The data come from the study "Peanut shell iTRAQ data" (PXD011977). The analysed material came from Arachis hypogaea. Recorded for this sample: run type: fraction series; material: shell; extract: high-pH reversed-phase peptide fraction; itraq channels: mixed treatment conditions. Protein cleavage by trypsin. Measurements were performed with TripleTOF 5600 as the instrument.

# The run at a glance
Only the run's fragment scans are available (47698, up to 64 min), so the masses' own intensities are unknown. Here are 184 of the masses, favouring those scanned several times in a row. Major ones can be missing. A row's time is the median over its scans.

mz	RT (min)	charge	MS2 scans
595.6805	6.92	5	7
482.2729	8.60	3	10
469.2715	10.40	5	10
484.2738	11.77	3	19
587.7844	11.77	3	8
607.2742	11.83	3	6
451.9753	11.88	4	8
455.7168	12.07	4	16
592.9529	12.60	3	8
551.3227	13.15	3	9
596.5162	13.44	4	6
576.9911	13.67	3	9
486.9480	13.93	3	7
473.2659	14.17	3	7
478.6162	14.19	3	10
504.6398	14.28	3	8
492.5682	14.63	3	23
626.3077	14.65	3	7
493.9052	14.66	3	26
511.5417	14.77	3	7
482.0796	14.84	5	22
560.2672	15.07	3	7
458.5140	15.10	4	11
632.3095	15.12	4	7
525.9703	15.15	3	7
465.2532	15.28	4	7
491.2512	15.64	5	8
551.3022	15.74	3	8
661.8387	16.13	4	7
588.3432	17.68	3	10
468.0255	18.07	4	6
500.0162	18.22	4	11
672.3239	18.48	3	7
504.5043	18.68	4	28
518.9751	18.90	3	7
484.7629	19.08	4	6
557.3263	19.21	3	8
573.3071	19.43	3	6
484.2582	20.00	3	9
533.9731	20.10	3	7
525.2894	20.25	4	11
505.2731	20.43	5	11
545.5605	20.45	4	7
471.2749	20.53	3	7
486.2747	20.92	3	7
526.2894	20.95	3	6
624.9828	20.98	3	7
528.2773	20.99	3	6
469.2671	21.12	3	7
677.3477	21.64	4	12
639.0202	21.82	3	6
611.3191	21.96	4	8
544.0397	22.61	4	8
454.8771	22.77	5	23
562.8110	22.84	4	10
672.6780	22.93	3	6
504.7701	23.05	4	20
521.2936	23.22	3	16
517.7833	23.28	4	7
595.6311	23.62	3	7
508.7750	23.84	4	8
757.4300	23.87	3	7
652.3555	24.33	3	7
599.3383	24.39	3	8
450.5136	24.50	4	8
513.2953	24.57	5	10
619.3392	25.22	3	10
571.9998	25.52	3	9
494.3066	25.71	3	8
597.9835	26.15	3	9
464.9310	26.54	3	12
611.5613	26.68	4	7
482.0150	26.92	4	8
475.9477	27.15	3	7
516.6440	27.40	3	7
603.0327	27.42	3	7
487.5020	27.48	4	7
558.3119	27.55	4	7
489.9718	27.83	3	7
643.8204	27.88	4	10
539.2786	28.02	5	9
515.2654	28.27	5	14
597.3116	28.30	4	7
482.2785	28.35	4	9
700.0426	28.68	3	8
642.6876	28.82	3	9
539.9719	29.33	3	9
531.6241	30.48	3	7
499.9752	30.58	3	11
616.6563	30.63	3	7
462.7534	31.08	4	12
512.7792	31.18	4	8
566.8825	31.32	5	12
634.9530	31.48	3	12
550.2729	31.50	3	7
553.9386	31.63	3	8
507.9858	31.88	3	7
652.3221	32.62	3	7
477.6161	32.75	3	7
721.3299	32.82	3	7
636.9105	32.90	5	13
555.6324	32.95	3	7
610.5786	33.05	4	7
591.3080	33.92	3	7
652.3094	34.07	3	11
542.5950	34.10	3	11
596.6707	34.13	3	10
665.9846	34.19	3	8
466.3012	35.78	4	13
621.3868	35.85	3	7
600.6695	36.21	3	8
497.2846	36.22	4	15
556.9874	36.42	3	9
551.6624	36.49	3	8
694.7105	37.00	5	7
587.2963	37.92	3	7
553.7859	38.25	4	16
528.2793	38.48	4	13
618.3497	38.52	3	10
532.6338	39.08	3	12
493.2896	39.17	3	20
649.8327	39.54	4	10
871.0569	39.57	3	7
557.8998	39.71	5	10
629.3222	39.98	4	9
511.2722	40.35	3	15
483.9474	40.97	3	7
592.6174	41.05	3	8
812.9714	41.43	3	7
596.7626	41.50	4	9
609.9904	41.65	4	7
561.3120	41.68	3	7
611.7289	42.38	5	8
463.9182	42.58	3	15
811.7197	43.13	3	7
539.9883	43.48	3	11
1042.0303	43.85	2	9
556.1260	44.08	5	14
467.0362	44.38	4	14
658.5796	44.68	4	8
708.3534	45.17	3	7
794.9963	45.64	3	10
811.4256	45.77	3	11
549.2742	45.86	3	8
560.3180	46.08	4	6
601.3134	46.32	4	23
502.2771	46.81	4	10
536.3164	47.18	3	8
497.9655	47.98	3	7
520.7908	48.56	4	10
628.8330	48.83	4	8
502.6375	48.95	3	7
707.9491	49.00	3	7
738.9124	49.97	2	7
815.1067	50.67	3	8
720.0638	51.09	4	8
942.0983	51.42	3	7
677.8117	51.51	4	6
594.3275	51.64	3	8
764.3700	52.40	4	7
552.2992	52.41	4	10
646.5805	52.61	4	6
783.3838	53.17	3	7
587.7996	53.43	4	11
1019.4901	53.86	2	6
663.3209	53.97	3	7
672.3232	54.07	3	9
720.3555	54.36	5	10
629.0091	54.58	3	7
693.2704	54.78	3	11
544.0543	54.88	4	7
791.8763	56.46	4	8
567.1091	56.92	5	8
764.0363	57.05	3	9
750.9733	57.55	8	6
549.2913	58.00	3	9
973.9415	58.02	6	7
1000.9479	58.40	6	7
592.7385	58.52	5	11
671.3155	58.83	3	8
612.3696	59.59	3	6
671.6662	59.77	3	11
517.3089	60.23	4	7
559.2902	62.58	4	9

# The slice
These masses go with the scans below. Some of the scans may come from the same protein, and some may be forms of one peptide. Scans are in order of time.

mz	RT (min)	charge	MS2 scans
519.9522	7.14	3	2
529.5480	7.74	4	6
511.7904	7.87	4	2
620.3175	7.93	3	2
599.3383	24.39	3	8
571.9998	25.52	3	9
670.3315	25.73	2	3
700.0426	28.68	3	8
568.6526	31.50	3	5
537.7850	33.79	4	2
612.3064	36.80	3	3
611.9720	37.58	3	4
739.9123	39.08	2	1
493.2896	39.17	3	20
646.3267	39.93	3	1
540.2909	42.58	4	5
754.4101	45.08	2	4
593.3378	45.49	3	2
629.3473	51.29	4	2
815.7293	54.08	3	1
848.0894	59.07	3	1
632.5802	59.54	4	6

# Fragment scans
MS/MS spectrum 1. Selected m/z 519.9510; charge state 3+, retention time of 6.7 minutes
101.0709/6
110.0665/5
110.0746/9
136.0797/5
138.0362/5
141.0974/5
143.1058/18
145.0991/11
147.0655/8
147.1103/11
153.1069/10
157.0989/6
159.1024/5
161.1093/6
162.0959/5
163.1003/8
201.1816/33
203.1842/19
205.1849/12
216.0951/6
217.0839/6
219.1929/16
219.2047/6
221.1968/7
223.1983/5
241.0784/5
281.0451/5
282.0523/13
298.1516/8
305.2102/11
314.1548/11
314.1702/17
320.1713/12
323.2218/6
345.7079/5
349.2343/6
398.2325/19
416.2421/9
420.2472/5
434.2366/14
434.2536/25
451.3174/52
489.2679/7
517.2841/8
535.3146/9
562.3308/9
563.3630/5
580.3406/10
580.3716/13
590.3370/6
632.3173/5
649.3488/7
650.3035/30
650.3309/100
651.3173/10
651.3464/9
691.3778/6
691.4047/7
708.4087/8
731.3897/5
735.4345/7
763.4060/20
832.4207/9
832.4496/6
Marked peaks:
y1 +K(+304.21)	451.3174
y2 +E	580.3716
y3 +Q	708.4087
y4²⁺ +S	398.2325
b1 +(+304.21)-E	434.2536
b2 +T	535.3146
b3 +D	650.3309
b4 +L	763.4060
y2-H2O	562.3308
y3-NH3	691.4047
y3-H2O²⁺	345.7079
b2-H2O	517.2841
b3-H2O	632.3173
b5-H2O	832.4496
immonium Q	101.0709
tag ion	305.2102
First choice: (+304.21)-ETDLSQEK(+304.21)
Confidence: very high
Source protein: Aminopeptidase (Ahy_A07g033251, A0A445C8Y0)

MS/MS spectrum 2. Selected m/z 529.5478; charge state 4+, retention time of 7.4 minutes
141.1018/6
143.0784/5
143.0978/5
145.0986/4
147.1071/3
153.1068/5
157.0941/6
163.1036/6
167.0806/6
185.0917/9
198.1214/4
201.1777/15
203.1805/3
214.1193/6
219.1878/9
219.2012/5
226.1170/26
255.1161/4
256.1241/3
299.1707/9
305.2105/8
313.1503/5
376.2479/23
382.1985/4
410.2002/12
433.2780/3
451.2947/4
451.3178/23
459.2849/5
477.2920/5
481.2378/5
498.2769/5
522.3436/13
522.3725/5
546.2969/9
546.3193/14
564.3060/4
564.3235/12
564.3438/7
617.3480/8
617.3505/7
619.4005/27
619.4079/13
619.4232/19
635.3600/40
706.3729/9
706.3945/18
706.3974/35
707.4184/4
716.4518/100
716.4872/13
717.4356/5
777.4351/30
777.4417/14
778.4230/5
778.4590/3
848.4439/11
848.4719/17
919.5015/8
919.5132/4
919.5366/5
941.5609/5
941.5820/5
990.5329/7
Marked peaks:
y1 +K(+304.21)	451.3178
y2 +A	522.3436
y3 +P	619.4079
y4 +P	716.4518
y6 +PQ	941.5820
b1 +(+304.21)-A	376.2479
b2 +T	477.2920
b3 +S	564.3235
b4 +A	635.3600
b5 +A	706.3974
b6 +A	777.4417
b7 +A	848.4719
b8 +A	919.5132
b9 +A	990.5329
b2-H2O	459.2849
b3-H2O	546.3193
b4-H2O	617.3505
internal AA	143.0784
internal PS-CO	157.0941
internal PS-H2O	167.0806
internal PS	185.0917
internal PQ-CO	198.1214
internal AAA	214.1193
internal PQ	226.1170
internal APS	256.1241
internal SPQ	313.1503
internal PSPQ	410.2002
tag ion	305.2105
First choice: (+304.21)-ATSAAAAAAPSPQPPAK(+304.21)
Confidence: very high
Source protein: ATP synthase subunit beta (Ahy_B09g099922, A0A444XW75)

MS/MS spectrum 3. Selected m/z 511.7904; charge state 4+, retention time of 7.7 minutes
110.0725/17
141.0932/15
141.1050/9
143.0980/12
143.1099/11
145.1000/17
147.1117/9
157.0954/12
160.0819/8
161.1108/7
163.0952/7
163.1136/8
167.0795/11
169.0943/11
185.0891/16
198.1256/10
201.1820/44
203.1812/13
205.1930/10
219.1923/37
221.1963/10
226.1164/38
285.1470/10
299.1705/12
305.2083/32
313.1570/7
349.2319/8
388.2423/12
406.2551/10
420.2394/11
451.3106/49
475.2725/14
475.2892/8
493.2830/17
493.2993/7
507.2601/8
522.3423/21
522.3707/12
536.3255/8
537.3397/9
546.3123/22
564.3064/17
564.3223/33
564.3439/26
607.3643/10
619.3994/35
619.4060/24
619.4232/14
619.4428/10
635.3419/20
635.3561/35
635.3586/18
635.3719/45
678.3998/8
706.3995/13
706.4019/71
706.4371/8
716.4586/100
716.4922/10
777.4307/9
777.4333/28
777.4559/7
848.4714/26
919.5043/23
Against scan 2, this peptide measures about 71.03 Da lighter. Shared peaks include that scan's y1, y2, y3 and y4. Shifted by that mass: that scan's b2 to 406.2551 (b1 here), b3 to 493.2993 (b2 here), b4 to 564.3223 (b3 here), b5 to 635.3719 (b4 here), b6 to 706.4019 (b5 here).
Marked peaks:
y1 +K(+304.21)	451.3106
y2 +A	522.3423
y3 +P	619.4060
y4 +P	716.4586
b1 +(+304.21)-T	406.2551
b2 +S	493.2993
b3 +A	564.3223
b4 +A	635.3719
b5 +A	706.4019
b6 +A	777.4333
b7 +A	848.4714
b8 +A	919.5043
b2-H2O	475.2892
b3-H2O	546.3123
a3	536.3255
a4	607.3643
a5	678.3998
tag ion	305.2083
First choice: (+304.21)-TSAAAAAAPSPQPPAK(+304.21)
Confidence: very high
Source protein: ATP synthase subunit beta (Ahy_B09g099922, A0A444XW75)

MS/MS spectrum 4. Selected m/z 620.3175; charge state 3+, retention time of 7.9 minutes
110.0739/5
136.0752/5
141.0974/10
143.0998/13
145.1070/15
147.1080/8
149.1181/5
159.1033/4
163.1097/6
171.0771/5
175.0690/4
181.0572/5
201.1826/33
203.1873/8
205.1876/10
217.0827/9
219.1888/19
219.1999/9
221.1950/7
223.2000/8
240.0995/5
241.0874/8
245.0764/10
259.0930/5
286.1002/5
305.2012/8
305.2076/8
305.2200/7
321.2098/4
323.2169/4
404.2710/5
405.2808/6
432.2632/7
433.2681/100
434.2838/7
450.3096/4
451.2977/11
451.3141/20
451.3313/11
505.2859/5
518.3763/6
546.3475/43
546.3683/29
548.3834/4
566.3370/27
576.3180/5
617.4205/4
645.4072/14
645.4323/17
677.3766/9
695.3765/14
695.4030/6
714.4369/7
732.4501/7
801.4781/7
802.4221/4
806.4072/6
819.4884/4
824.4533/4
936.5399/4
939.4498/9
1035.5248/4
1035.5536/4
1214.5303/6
Marked peaks:
y1 +K(+304.21)	451.3141
y2 +D	566.3370
y3 +E	695.3765
y4 +E	824.4533
y5 +D	939.4498
y8 +SST	1214.5303
b1 +(+304.21)-Q	433.2681
b2 +I	546.3475
b3 +V	645.4323
b4 +S	732.4501
b5 +S	819.4884
b7 +TD	1035.5536
y1-NH3	434.2838
y3-H2O	677.3766
y4-H2O	806.4072
b4-H2O	714.4369
b5-H2O	801.4781
a1	405.2808
a2	518.3763
a3	617.4205
internal SS	175.0690
internal TD	217.0827
internal DE	245.0764
internal EE	259.0930
tag ion	305.2076
First choice: (+304.21)-QIVSSTDEEDK(+304.21)
Confidence: very high
Source protein: 1,4-alpha-glucan-branching enzyme 1, chloroplastic/amyloplastic (Ahy_A08g037742, A0A445BRM6)

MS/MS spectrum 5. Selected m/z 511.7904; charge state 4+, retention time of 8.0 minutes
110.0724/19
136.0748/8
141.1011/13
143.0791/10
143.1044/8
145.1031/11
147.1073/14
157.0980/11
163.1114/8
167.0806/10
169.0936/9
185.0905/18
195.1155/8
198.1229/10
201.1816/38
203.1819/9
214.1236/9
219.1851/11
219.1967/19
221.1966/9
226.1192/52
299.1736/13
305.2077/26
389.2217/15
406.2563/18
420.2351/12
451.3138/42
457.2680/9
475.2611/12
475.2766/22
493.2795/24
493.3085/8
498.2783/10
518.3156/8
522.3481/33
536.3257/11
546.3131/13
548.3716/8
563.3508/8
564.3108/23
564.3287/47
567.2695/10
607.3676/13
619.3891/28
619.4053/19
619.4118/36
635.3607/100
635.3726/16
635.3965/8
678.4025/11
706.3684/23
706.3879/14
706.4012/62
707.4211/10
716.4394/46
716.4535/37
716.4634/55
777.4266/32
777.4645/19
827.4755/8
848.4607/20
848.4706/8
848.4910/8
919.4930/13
Same precursor as scan 3 and at about the same time. Shared peaks include that scan's b5, b6, b7, b8, y1, y2, y3 and y4.
Marked peaks:
y1 +K(+304.21)	451.3138
y2 +A	522.3481
y3 +P	619.4053
y4 +P	716.4634
b1 +(+304.21)-T	406.2563
b2 +S	493.2795
b3 +A	564.3287
b4 +A	635.3607
b5 +A	706.4012
b6 +A	777.4266
b7 +A	848.4706
b8 +A	919.4930
y5-NH3	827.4755
b2-H2O	475.2766
b3-H2O	546.3131
a3	536.3257
a4	607.3676
a5	678.4025
internal AP-CO	141.1011
internal AA	143.0791
internal PS-CO	157.0980
internal PS-H2O	167.0806
internal AP	169.0936
internal PS	185.0905
internal PQ-CO	198.1229
internal PQ	226.1192
tag ion	305.2077
First choice: (+304.21)-TSAAAAAAPSPQPPAK(+304.21)
Confidence: very high
Source protein: ATP synthase subunit beta (Ahy_B09g099922, A0A444XW75)

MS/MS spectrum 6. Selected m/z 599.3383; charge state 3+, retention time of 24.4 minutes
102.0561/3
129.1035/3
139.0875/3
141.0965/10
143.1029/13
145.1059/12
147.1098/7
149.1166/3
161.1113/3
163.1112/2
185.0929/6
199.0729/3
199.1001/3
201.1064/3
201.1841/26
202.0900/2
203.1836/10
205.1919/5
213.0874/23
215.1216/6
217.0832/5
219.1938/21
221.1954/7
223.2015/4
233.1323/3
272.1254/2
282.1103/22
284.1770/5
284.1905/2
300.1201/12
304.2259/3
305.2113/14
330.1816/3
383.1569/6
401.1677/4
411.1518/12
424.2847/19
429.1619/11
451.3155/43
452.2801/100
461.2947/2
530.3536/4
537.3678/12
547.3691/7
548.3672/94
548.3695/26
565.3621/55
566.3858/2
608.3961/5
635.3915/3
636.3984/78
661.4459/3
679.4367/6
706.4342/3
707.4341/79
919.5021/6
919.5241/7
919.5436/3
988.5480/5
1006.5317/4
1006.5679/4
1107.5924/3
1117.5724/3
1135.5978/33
Marked peaks:
y1 +K(+304.21)	451.3155
y2 +P	548.3695
y3 +I	661.4459
b1 +(+304.21)-F	452.2801
b2 +I	565.3621
b3 +A	636.3984
b4 +A	707.4341
b6 +PD	919.5241
b8 +SE	1135.5978
y2-H2O	530.3536
b7-H2O	988.5480
b8-H2O	1117.5724
a1	424.2847
a2	537.3678
a3	608.3961
a4	679.4367
a8	1107.5924
internal PD-CO	185.0929
internal SE-H2O	199.0729
internal PD	213.0874
internal SE	217.0832
internal PDS-H2O	282.1103
internal PDS	300.1201
internal PDSE	429.1619
immonium E	102.0561
tag ion	305.2113
First choice: (+304.21)-FIAAPDSEIPK(+304.21)
Confidence: very high
Source protein: Alpha-methyl-mannoside-specific lectin (Q70DJ5)

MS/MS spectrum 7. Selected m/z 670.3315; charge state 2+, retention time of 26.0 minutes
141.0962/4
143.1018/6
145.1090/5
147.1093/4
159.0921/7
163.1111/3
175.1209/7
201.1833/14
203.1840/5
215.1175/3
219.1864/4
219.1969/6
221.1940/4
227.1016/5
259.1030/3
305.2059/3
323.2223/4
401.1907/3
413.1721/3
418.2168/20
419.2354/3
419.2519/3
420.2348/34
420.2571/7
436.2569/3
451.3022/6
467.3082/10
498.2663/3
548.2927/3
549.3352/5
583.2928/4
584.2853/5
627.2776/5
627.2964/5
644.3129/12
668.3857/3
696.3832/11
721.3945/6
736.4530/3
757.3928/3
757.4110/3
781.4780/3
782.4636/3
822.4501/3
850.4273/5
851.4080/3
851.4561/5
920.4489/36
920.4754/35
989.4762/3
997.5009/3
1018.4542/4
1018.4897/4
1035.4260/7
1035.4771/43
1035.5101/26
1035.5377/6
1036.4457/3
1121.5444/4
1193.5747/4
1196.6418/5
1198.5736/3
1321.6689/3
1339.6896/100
Marked peaks:
y1 +R	175.1209
y3 +WG	418.2168
y5 +PE	644.3129
y6 +L	757.3928
y7 +Y	920.4754
b1 +(+304.21)-D	420.2348
b2 +Y	583.2928
b3 +L	696.3832
y2-NH3	215.1175
y3-NH3	401.1907
y5-NH3	627.2964
a3	668.3857
precursor	1339.6896
immonium W	159.0921
tag ion	305.2059
First choice: (+304.21)-DYLPEWGR
Confidence: very high
Source protein: Alpha-methyl-mannoside-specific lectin (Q70DJ5)

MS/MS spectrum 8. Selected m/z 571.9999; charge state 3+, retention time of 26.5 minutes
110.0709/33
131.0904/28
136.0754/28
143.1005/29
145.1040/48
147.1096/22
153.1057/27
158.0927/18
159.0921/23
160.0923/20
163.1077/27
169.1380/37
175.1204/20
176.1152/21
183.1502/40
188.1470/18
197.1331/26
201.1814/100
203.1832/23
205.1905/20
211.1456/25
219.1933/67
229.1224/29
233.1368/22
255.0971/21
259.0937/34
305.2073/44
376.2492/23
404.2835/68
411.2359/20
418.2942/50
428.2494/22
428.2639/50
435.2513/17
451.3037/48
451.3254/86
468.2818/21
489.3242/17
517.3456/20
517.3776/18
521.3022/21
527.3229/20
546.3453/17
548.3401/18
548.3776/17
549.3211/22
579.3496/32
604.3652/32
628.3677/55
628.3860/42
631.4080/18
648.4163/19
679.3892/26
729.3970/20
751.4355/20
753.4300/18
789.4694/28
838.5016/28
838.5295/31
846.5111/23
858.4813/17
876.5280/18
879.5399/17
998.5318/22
Marked peaks:
y1 +R	175.1204
y4 +PVG	428.2639
y5 +V	527.3229
y6 +T	628.3860
y8 +PI	838.5016
b1 +(+304.21)-V	404.2835
b2 +L	517.3776
b3 +N	631.4080
b5 +TG	789.4694
b6 +S	876.5280
y1-NH3	158.0927
y4-NH3	411.2359
b6-H2O	858.4813
First choice: (+304.21)-VLNTGSPITVPVGR
Confidence: very high
Source protein: ATP synthase subunit beta (Ahy_B09g099922, A0A444XW75)

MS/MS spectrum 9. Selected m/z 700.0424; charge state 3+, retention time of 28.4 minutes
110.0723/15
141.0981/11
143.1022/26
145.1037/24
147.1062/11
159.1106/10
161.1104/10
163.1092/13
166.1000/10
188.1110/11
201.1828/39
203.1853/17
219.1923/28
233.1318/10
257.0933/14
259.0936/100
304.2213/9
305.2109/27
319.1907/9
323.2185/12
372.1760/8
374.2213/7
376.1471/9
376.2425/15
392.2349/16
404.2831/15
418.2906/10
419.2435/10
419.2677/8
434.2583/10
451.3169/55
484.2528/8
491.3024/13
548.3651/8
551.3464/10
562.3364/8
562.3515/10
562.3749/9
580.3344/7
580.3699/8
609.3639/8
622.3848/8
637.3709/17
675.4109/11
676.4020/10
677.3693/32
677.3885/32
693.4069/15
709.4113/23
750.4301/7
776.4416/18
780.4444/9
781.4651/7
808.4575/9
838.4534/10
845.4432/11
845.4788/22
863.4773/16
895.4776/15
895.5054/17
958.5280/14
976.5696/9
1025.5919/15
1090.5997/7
Marked peaks:
y1 +K(+304.21)	451.3169
y2 +E	580.3699
b1 +(+304.21)-V	404.2831
b2 +F	551.3464
b3 +A	622.3848
b4 +A	693.4069
b5 +S	780.4444
y2-H2O	562.3515
y3-NH3	676.4020
y13-H2O²⁺	838.4534
b4-H2O	675.4109
tag ion	305.2109
First choice: (+304.21)-VFAASPPDSVELEK(+304.21) via the M+1 peak
Confidence: very high
Source protein: Protein EMSY-LIKE (DS421_19g646380, A0A6B9V8K6)

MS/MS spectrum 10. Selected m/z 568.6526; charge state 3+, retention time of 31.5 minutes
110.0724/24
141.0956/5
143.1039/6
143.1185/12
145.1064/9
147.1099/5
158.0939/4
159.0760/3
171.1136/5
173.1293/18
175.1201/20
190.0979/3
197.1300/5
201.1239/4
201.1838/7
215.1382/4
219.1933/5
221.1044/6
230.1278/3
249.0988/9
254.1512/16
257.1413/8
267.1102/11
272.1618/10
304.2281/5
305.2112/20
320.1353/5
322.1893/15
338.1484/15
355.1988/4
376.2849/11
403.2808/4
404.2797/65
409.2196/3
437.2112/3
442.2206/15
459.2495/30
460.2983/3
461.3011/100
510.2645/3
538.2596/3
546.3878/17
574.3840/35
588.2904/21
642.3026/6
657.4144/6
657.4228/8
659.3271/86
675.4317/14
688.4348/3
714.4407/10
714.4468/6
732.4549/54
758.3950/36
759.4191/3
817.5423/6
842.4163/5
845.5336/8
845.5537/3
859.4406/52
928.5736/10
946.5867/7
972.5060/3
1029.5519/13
Marked peaks:
y1 +R	175.1201
y2 +F	322.1893
y3 +H	459.2495
y3²⁺	230.1278
y4 +E	588.2904
y5 +A	659.3271
y6 +V	758.3950
y7 +T	859.4406
y8 +L	972.5060
y9 +G	1029.5519
b1 +(+304.21)-V	404.2797
b2 +G	461.3011
b3 +L	574.3840
b4 +T	675.4317
b5 +G	732.4549
b6 +L	845.5336
b7 +T	946.5867
y1-NH3	158.0939
y3-NH3	442.2206
y5-NH3	642.3026
y7-NH3	842.4163
b4-H2O	657.4228
b5-H2O	714.4468
b7-H2O	928.5736
a1	376.2849
a3	546.3878
a6	817.5423
internal GL-CO	143.1185
internal TG	159.0760
internal GL	171.1136
internal TV-CO	173.1293
internal LT-H2O	197.1300
internal TV	201.1239
internal LT	215.1382
internal EH-H2O	249.0988
internal GLT-H2O	254.1512
internal EH	267.1102
internal GLT	272.1618
internal AEH-H2O	320.1353
internal AEH	338.1484
internal VAEH	437.2112
immonium H	110.0724
tag ion	305.2112
First choice: (+304.21)-VGLTGLTVAEHFR
Confidence: very high
Source protein: ATP synthase subunit beta (Ahy_B09g099922, A0A444XW75)

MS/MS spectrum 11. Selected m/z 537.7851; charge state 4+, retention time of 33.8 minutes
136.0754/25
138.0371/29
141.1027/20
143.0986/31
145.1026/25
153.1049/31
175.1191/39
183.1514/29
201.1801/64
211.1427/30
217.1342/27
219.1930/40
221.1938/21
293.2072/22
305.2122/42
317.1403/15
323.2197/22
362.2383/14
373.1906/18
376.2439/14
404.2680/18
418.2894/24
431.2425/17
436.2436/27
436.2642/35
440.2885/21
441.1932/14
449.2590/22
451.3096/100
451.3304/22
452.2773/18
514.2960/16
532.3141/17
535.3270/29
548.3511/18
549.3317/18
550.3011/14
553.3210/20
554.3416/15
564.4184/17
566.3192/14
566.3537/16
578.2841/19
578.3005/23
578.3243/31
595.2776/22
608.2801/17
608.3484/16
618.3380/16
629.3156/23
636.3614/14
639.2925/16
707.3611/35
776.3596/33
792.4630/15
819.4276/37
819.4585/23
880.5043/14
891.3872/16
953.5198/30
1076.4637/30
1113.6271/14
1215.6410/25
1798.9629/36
Marked peaks:
y1 +R	175.1191
y6	776.3596
y7 +D	891.3872
y9 +GQ	1076.4637
y10²⁺ +L	595.2776
b1 +(+304.21)-M	436.2436
b2 +L	549.3317
b3 +S	636.3614
immonium Y	136.0754
tag ion	305.2122
First choice: (+304.21)-MLSPLILGQDHYETAR
Confidence: very high
Source protein: ATP synthase subunit beta (Ahy_B09g099922, A0A444XW75)

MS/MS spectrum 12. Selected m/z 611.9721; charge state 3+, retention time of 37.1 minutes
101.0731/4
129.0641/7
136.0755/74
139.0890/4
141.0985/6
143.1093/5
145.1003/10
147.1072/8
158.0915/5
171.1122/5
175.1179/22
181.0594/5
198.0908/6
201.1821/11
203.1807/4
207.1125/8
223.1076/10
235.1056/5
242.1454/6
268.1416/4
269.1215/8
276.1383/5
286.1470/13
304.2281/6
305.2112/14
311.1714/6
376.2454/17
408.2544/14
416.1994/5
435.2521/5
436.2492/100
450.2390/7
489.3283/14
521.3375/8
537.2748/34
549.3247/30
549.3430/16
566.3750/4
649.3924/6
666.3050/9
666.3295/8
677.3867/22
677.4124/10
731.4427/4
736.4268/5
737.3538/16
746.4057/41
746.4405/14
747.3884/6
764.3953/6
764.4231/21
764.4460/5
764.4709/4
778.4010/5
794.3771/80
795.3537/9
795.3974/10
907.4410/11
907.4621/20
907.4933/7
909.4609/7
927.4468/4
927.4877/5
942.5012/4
Marked peaks:
y1 +R	175.1179
y3 +FQ	450.2390
y4 +S	537.2748
y5 +E	666.3295
y6 +A	737.3538
y7 +G	794.3771
y8 +L	907.4621
b1 +(+304.21)-M	436.2492
b2 +L	549.3430
b3 +Q	677.3867
b4 +S	764.4231
b5 +Y	927.4877
y1-NH3	158.0915
y2-NH3	286.1470
b4-H2O	746.4057
b4-NH3	747.3884
b5-H2O	909.4609
a1	408.2544
a2	521.3375
a3	649.3924
a4	736.4268
internal GA	129.0641
internal LG	171.1122
internal SF-CO	207.1125
internal SF	235.1056
internal LQ	242.1454
immonium Q	101.0731
immonium Y	136.0755
tag ion	305.2112
First choice: (+304.21)-MLQSYLGAESFQR
Confidence: very high
Source protein: Aminopeptidase (Ahy_A07g033251, A0A445C8Y0)

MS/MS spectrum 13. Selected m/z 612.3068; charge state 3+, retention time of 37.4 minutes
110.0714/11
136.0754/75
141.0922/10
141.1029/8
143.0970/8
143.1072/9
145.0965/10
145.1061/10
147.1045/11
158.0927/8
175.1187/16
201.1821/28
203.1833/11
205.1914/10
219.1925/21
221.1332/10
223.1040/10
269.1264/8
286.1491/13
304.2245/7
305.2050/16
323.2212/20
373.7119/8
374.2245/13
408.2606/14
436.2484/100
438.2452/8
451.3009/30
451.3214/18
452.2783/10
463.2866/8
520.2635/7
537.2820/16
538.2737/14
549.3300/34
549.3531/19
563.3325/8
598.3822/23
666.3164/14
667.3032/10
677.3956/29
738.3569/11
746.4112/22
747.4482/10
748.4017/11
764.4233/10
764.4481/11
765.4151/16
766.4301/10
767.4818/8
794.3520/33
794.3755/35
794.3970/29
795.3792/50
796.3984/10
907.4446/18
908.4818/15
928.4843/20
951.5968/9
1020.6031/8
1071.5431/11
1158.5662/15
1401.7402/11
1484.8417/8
Marked peaks:
y1 +R	175.1187
y4 +SFQ(+0.98)	538.2737
y5 +E	667.3032
y6 +A	738.3569
y7 +G	795.3792
y8 +L	908.4818
y9 +Y	1071.5431
y10 +S	1158.5662
b1 +(+304.21)-M	436.2484
b2 +L	549.3300
b3 +Q	677.3956
b4 +S	764.4233
y1-NH3	158.0927
y2-H2O	286.1491
y4-H2O	520.2635
b4-H2O	746.4112
a1	408.2606
immonium Y	136.0754
First choice: (+304.21)-MLQSYLGAESFQ(+0.98)R
Confidence: low
Other contenders: (+304.21)-MLQSYLGAESFQR via the M+1 peak (very low)
Source protein: Aminopeptidase (Ahy_A07g033251, A0A445C8Y0), if the peptide is right

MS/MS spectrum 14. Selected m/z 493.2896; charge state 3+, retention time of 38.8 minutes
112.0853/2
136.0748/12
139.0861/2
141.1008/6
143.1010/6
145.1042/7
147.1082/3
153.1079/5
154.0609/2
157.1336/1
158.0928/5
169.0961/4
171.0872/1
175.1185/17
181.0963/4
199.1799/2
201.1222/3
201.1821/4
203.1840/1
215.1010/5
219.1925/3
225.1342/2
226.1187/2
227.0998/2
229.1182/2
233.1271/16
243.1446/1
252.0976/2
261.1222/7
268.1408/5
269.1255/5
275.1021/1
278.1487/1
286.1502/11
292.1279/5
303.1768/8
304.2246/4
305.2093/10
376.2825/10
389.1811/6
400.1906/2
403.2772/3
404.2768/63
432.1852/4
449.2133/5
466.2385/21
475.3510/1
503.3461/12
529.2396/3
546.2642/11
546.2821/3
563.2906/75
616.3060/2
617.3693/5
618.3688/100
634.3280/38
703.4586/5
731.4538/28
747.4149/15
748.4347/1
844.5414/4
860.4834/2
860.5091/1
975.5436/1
Marked peaks:
y1 +R	175.1185
y2 +Q	303.1768
y3 +Y	466.2385
y4 +P	563.2906
y5 +A	634.3280
y6 +L	747.4149
b1 +(+304.21)-V	404.2768
b2 +V	503.3461
b3 +D	618.3688
b4 +L	731.4538
b5 +L	844.5414
y1-NH3	158.0928
y2-NH3	286.1502
y3-NH3	449.2133
y4-NH3	546.2642
a1	376.2825
a2	475.3510
a4	703.4586
internal AP-CO	141.1008
internal AP	169.0961
internal DL-CO	201.1222
internal VD	215.1010
internal DL	229.1182
internal PY-CO	233.1271
internal PY	261.1222
internal YQ	292.1279
internal PYQ	389.1811
immonium R-NH3	112.0853
immonium Y	136.0748
tag ion	305.2093
First choice: (+304.21)-VVDLLAPYQR
Confidence: very high
Source protein: ATP synthase subunit beta (Ahy_B09g099922, A0A444XW75)

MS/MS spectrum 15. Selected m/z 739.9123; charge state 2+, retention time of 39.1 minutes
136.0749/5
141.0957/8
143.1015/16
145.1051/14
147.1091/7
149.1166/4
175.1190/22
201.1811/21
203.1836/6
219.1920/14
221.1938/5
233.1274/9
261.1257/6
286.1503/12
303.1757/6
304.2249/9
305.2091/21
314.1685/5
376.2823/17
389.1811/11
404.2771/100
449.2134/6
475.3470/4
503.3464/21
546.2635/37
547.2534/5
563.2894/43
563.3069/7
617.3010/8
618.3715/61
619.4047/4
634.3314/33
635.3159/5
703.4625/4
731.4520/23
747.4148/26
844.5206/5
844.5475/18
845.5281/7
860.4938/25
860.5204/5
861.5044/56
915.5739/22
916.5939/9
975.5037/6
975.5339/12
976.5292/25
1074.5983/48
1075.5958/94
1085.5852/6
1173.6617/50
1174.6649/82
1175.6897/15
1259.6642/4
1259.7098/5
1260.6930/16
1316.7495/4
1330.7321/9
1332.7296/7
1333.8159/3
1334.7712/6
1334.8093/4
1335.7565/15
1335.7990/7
Marked peaks:
y1 +R	175.1190
y2 +Q	303.1757
y4 +PY	563.2894
y5 +A	634.3314
y6 +L	747.4148
y7 +L	860.4938
y8 +D	975.5339
y9 +V	1074.5983
b1 +(+304.21)-V	404.2771
b2 +V	503.3464
b3 +D	618.3715
b4 +L	731.4520
b5 +L	844.5475
b6 +A	915.5739
b8 +PY	1175.6897
y2-NH3	286.1503
y3-NH3	449.2134
y4-NH3	546.2635
y5-NH3	617.3010
a1	376.2823
a2	475.3470
a4	703.4625
internal PY-CO	233.1274
internal PY	261.1257
internal PYQ	389.1811
immonium Y	136.0749
tag ion	305.2091
y7 M+1	861.5044
y8 M+1	976.5292
y9 M+1	1075.5958
First choice: (+304.21)-VVDLLAPYQR via the M+1 peak
Confidence: high
Source protein: ATP synthase subunit beta (Ahy_B09g099922, A0A444XW75)

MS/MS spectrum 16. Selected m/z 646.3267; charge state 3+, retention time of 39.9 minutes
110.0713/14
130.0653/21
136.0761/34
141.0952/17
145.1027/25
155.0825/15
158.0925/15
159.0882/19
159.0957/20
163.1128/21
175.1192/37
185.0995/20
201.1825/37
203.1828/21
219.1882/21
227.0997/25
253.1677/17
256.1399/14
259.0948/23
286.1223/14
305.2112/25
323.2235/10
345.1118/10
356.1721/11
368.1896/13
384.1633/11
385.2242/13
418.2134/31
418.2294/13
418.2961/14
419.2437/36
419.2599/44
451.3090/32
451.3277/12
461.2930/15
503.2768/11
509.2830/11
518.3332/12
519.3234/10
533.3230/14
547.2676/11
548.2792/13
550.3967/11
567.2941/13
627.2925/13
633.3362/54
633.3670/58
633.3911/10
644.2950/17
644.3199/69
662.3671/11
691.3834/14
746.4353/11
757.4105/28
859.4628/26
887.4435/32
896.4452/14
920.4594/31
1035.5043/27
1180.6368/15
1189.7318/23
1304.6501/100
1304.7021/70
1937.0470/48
Against scan 7, this peptide measures about 597.31 Da heavier. Shared peaks include that scan's y1, y3, y5, y6 and y7.
Marked peaks:
y1 +R	175.1192
y3 +WG	418.2134
y4 +E	547.2676
y5 +P	644.3199
y6 +L	757.4105
y7 +Y	920.4594
y8 +D	1035.5043
y10 +LR	1304.6501
b1 +(+304.21)-N	419.2599
b2 +V	518.3332
b3 +D	633.3362
b4 +L	746.4353
b6²⁺ +RD	509.2830
b7 +Y	1180.6368
y1-NH3	158.0925
y5-NH3	627.2925
precursor	1937.0470
internal DLR	385.2242
internal LRDY	548.2792
immonium Y	136.0761
tag ion	305.2112
First choice: (+304.21)-NVDLRDYLPEWGR
Confidence: very high
Source protein: Alpha-methyl-mannoside-specific lectin (Q70DJ5)

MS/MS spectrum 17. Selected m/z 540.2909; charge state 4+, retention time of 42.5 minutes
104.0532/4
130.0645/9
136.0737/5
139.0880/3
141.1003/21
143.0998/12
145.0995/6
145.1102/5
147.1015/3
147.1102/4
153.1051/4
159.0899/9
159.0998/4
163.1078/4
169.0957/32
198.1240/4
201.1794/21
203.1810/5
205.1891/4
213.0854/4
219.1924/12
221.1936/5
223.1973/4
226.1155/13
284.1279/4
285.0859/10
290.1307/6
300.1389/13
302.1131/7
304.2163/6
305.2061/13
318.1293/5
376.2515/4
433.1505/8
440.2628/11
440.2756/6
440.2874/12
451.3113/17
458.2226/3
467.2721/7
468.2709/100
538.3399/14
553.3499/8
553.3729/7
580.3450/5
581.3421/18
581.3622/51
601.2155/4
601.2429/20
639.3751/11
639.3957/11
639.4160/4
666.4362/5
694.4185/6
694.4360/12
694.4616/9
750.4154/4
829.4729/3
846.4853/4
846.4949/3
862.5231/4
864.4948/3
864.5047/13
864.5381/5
Marked peaks:
y1 +K(+304.21)	451.3113
y2 +S	538.3399
y3 +T	639.3957
y5 +PQ	864.5047
b1 +(+304.21)-Y	468.2709
b2 +L	581.3622
b3 +L	694.4360
b5 +PA	862.5231
y4-NH3	750.4154
y5-H2O	846.4949
a1	440.2756
a2	553.3729
a3	666.4362
internal PA-CO	141.1003
internal PA	169.0957
internal PQ-CO	198.1240
internal DP	213.0854
internal PQ	226.1155
internal MW-CO	290.1307
internal PAM	300.1389
internal WD	302.1131
internal MW	318.1293
internal MWD	433.1505
internal PAMWD	601.2429
immonium M	104.0532
immonium Y	136.0737
immonium W	159.0899
tag ion	305.2061
First choice: (+304.21)-YLLPAMWDPQTSK(+304.21)
Confidence: very high
Source protein: Protein EXORDIUM-like (Ahy_A03g010579, A0A445DMT4)

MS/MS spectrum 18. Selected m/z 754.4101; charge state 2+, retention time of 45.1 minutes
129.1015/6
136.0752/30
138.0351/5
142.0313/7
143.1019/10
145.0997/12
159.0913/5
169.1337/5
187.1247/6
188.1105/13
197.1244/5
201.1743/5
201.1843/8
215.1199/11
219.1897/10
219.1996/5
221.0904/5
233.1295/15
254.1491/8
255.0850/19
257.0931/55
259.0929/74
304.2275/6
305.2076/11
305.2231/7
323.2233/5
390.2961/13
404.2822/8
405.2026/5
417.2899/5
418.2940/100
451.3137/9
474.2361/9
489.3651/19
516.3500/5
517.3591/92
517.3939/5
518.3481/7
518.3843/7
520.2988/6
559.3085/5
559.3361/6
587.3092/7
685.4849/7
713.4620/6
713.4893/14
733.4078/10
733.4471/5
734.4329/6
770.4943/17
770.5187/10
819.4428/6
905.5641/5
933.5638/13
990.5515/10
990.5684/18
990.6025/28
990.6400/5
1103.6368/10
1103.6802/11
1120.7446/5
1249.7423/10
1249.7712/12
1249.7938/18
Marked peaks: nothing assigned
First choice: unassigned

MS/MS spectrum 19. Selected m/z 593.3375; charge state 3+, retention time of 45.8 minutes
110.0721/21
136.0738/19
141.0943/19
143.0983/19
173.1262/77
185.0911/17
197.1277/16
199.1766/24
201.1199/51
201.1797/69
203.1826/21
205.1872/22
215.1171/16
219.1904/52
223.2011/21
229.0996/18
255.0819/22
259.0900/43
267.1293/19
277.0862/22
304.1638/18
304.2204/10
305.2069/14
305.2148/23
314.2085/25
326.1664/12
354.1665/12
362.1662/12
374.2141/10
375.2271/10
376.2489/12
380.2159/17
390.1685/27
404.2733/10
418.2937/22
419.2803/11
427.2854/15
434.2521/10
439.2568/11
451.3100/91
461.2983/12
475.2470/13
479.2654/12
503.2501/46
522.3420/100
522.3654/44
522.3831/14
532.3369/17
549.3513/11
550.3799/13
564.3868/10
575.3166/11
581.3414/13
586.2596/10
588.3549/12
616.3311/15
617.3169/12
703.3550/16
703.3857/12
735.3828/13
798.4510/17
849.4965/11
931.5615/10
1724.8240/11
Marked peaks:
y1 +K(+304.21)	451.3100
y2 +A	522.3420
y5 +NNV	849.4965
b2 +TV	201.1199
b3 +L	314.2085
b4 +I	427.2854
b6 +M(+15.99)E	703.3550
a2	173.1262
internal IM(+15.99)E	390.1685
internal LIM(+15.99)E	503.2501
tag ion	305.2069
First choice: TVLIM(+15.99)ELINNVAK(+304.21)
Confidence: very high
Source protein: ATP synthase subunit beta (Ahy_B09g099922, A0A444XW75)

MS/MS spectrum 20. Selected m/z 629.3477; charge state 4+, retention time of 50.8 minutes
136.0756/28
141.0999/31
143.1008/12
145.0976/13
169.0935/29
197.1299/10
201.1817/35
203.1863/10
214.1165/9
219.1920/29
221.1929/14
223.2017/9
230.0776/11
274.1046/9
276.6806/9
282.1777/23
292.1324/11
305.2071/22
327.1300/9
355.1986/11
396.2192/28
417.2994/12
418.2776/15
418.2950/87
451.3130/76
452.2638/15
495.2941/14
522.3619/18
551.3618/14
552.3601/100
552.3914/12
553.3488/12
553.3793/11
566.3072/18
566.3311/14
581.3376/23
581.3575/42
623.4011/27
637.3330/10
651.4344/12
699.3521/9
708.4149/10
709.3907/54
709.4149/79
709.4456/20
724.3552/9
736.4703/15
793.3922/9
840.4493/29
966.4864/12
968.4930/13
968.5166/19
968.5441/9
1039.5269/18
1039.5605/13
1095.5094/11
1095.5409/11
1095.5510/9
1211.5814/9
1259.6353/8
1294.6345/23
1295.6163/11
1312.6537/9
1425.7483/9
Marked peaks:
y1 +K(+304.21)	451.3130
y2 +A	522.3619
y3 +T	623.4011
y4 +L	736.4703
y5²⁺ +V	418.2776
b1 +(+304.21)-F	452.2638
b2 +N	566.3311
b3 +A	637.3330
b6 +QSN	966.4864
b7 +E	1095.5409
b9 +LS	1295.6163
tag ion	305.2071
First choice: (+304.21)-FNAQSNELSAITVVLTAK(+304.21)
Confidence: very high
Source protein: Protein EXORDIUM-like (Ahy_A03g010579, A0A445DMT4)

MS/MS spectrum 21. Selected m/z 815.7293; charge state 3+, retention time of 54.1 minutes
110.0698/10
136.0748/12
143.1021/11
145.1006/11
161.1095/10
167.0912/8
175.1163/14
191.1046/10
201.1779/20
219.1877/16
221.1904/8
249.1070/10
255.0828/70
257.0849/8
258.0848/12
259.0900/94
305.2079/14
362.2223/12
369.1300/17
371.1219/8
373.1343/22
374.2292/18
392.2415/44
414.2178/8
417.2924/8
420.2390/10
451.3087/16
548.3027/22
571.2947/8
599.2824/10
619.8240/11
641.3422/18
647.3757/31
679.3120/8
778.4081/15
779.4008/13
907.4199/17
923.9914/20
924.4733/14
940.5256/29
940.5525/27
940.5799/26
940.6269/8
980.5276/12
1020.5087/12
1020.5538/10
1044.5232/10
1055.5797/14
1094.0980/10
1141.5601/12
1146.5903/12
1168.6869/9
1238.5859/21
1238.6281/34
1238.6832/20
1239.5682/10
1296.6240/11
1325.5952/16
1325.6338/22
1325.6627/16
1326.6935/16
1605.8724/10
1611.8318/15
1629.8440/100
Marked peaks:
y1 +R	175.1163
y5	641.3422
y6 +H	778.4081
y7 +E	907.4199
y8 +L	1020.5087
y10 +FE	1296.6240
y14³⁺	599.2824
b1 +(+304.21)-G	362.2223
b2 +W	548.3027
b3 +V	647.3757
b7	1146.5903
y3-NH3	420.2390
immonium H	110.0698
immonium Y	136.0748
tag ion	305.2079
y6 M+1	779.4008
First choice: (+304.21)-GWVPC(+57.02)LEFELEHGFVYR via the M+3 peak
Confidence: very high
Source protein: Ribulose bisphosphate carboxylase small subunit (rbcS, A0A075M506)

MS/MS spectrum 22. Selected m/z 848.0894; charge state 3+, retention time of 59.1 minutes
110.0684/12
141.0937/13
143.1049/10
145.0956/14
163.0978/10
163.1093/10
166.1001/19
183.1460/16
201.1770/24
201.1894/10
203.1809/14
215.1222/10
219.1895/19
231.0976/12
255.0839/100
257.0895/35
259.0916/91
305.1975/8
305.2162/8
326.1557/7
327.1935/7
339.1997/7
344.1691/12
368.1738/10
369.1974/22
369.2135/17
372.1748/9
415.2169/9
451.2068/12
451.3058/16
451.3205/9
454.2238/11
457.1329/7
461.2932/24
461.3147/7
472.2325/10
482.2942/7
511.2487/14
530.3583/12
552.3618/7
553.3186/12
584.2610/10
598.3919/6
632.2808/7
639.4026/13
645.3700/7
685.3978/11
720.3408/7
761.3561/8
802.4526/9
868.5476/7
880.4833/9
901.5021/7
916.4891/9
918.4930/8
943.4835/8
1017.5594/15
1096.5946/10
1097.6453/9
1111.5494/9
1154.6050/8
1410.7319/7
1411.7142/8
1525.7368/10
Marked peaks: nothing assigned
First choice: no peptide assigned

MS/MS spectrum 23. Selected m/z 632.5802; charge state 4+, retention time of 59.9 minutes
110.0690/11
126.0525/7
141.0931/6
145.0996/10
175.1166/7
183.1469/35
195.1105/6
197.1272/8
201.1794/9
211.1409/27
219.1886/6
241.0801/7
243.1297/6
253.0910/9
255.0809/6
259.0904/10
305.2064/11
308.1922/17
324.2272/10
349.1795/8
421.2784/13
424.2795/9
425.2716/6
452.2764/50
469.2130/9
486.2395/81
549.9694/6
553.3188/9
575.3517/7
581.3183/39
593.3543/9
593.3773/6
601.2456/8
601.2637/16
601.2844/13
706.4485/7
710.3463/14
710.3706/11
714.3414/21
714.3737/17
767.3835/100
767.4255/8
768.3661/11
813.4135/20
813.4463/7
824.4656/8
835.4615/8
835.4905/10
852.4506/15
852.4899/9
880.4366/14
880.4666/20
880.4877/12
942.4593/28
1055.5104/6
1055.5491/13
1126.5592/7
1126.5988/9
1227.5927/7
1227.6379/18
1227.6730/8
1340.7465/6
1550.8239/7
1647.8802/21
Marked peaks:
y1 +R	175.1166
y3 +SS	349.1795
y4 +H	486.2395
y5 +D	601.2637
y6 +L	714.3414
y7 +V	813.4135
y8 +E	942.4593
y9 +L	1055.5491
y10 +A	1126.5988
y11 +T	1227.6379
y12 +L	1340.7465
y14 +PI	1550.8239
y15 +P	1647.8802
y15²⁺	824.4656
y15³⁺	549.9694
b1 +(+304.21)-F	452.2764
b2 +E	581.3183
b3 +E	710.3706
b4 +G	767.3835
b5 +L	880.4666
y4-NH3	469.2130
y14-NH3²⁺	767.4255
a1	424.2795
a2	553.3188
internal LP-CO	183.1469
internal PP	195.1105
internal LP	211.1409
internal EE-H2O	241.0801
internal LE	243.1297
internal DH	253.0910
internal EE	259.0904
internal LPP	308.1922
internal PIL	324.2272
internal LPPI	421.2784
internal PILT	425.2716
internal PPILTA	593.3543
immonium H	110.0690
tag ion	305.2064
First choice: (+304.21)-FEEGLPPILTALEVLDHSSR
Confidence: very high
Source protein: ATP synthase subunit beta (Ahy_B09g099922, A0A444XW75)

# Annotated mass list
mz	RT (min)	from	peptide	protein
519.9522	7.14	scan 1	(+304.21)-ETDLSQEK(+304.21)	Aminopeptidase (A0A445C8Y0)
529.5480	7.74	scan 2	(+304.21)-ATSAAAAAAPSPQPPAK(+304.21)	ATP synthase subunit beta (A0A444XW75)
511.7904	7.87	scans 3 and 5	(+304.21)-TSAAAAAAPSPQPPAK(+304.21)	ATP synthase subunit beta (A0A444XW75)
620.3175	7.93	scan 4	(+304.21)-QIVSSTDEEDK(+304.21)	1,4-alpha-glucan-branching enzyme 1, chloroplastic/amyloplastic (A0A445BRM6)
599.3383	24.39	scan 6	(+304.21)-FIAAPDSEIPK(+304.21)	Alpha-methyl-mannoside-specific lectin (Q70DJ5)
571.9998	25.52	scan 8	(+304.21)-VLNTGSPITVPVGR	ATP synthase subunit beta (A0A444XW75)
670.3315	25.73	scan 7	(+304.21)-DYLPEWGR	Alpha-methyl-mannoside-specific lectin (Q70DJ5)
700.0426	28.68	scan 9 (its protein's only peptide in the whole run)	(+304.21)-VFAASPPDSVELEK(+304.21) via the M+1 peak	Protein EMSY-LIKE (A0A6B9V8K6) (rests on one peptide)
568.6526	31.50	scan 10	(+304.21)-VGLTGLTVAEHFR	ATP synthase subunit beta (A0A444XW75)
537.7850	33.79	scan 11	(+304.21)-MLSPLILGQDHYETAR	ATP synthase subunit beta (A0A444XW75)
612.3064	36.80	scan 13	(+304.21)-MLQSYLGAESFQ(+0.98)R (only a guess)	Aminopeptidase (A0A445C8Y0), if the peptide is right
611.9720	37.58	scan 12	(+304.21)-MLQSYLGAESFQR	Aminopeptidase (A0A445C8Y0)
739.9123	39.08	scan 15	(+304.21)-VVDLLAPYQR via the M+1 peak	ATP synthase subunit beta (A0A444XW75)
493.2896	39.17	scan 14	(+304.21)-VVDLLAPYQR	ATP synthase subunit beta (A0A444XW75)
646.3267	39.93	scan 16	(+304.21)-NVDLRDYLPEWGR	Alpha-methyl-mannoside-specific lectin (Q70DJ5)
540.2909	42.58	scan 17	(+304.21)-YLLPAMWDPQTSK(+304.21)	Protein EXORDIUM-like (A0A445DMT4)
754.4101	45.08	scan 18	not assigned	-
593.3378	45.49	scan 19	TVLIM(+15.99)ELINNVAK(+304.21)	ATP synthase subunit beta (A0A444XW75)
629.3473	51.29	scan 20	(+304.21)-FNAQSNELSAITVVLTAK(+304.21)	Protein EXORDIUM-like (A0A445DMT4)
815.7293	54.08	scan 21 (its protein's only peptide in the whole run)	(+304.21)-GWVPC(+57.02)LEFELEHGFVYR via the M+3 peak	rbcS (rests on one peptide)
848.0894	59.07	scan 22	not assigned	-
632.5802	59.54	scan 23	(+304.21)-FEEGLPPILTALEVLDHSSR	ATP synthase subunit beta (A0A444XW75)

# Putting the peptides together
- Scans 1 and 12: 2 peptides of Aminopeptidase (Ahy_A07g033251, A0A445C8Y0). These scans cover residues 426-438 and 755-762 of its 902 residues. Scan 13 may belong here too.
- Scans 2, 3, 5, 8, 10, 11, 14, 15, 19 and 23: 8 peptides of ATP synthase subunit beta (Ahy_B09g099922, A0A444XW75). These scans cover residues 54-70, 104-123, 154-167, 228-237, 252-264, 323-335 and 448-463 of its 570 residues.
- Scans 6, 7 and 16: 3 peptides of Alpha-methyl-mannoside-specific lectin (Q70DJ5). These scans cover residues 119-129 and 228-240 of its 280 residues.
- Scans 17 and 20: 2 peptides of Protein EXORDIUM-like (Ahy_A03g010579, A0A445DMT4). These scans cover residues 160-177 and 318-330 of its 335 residues.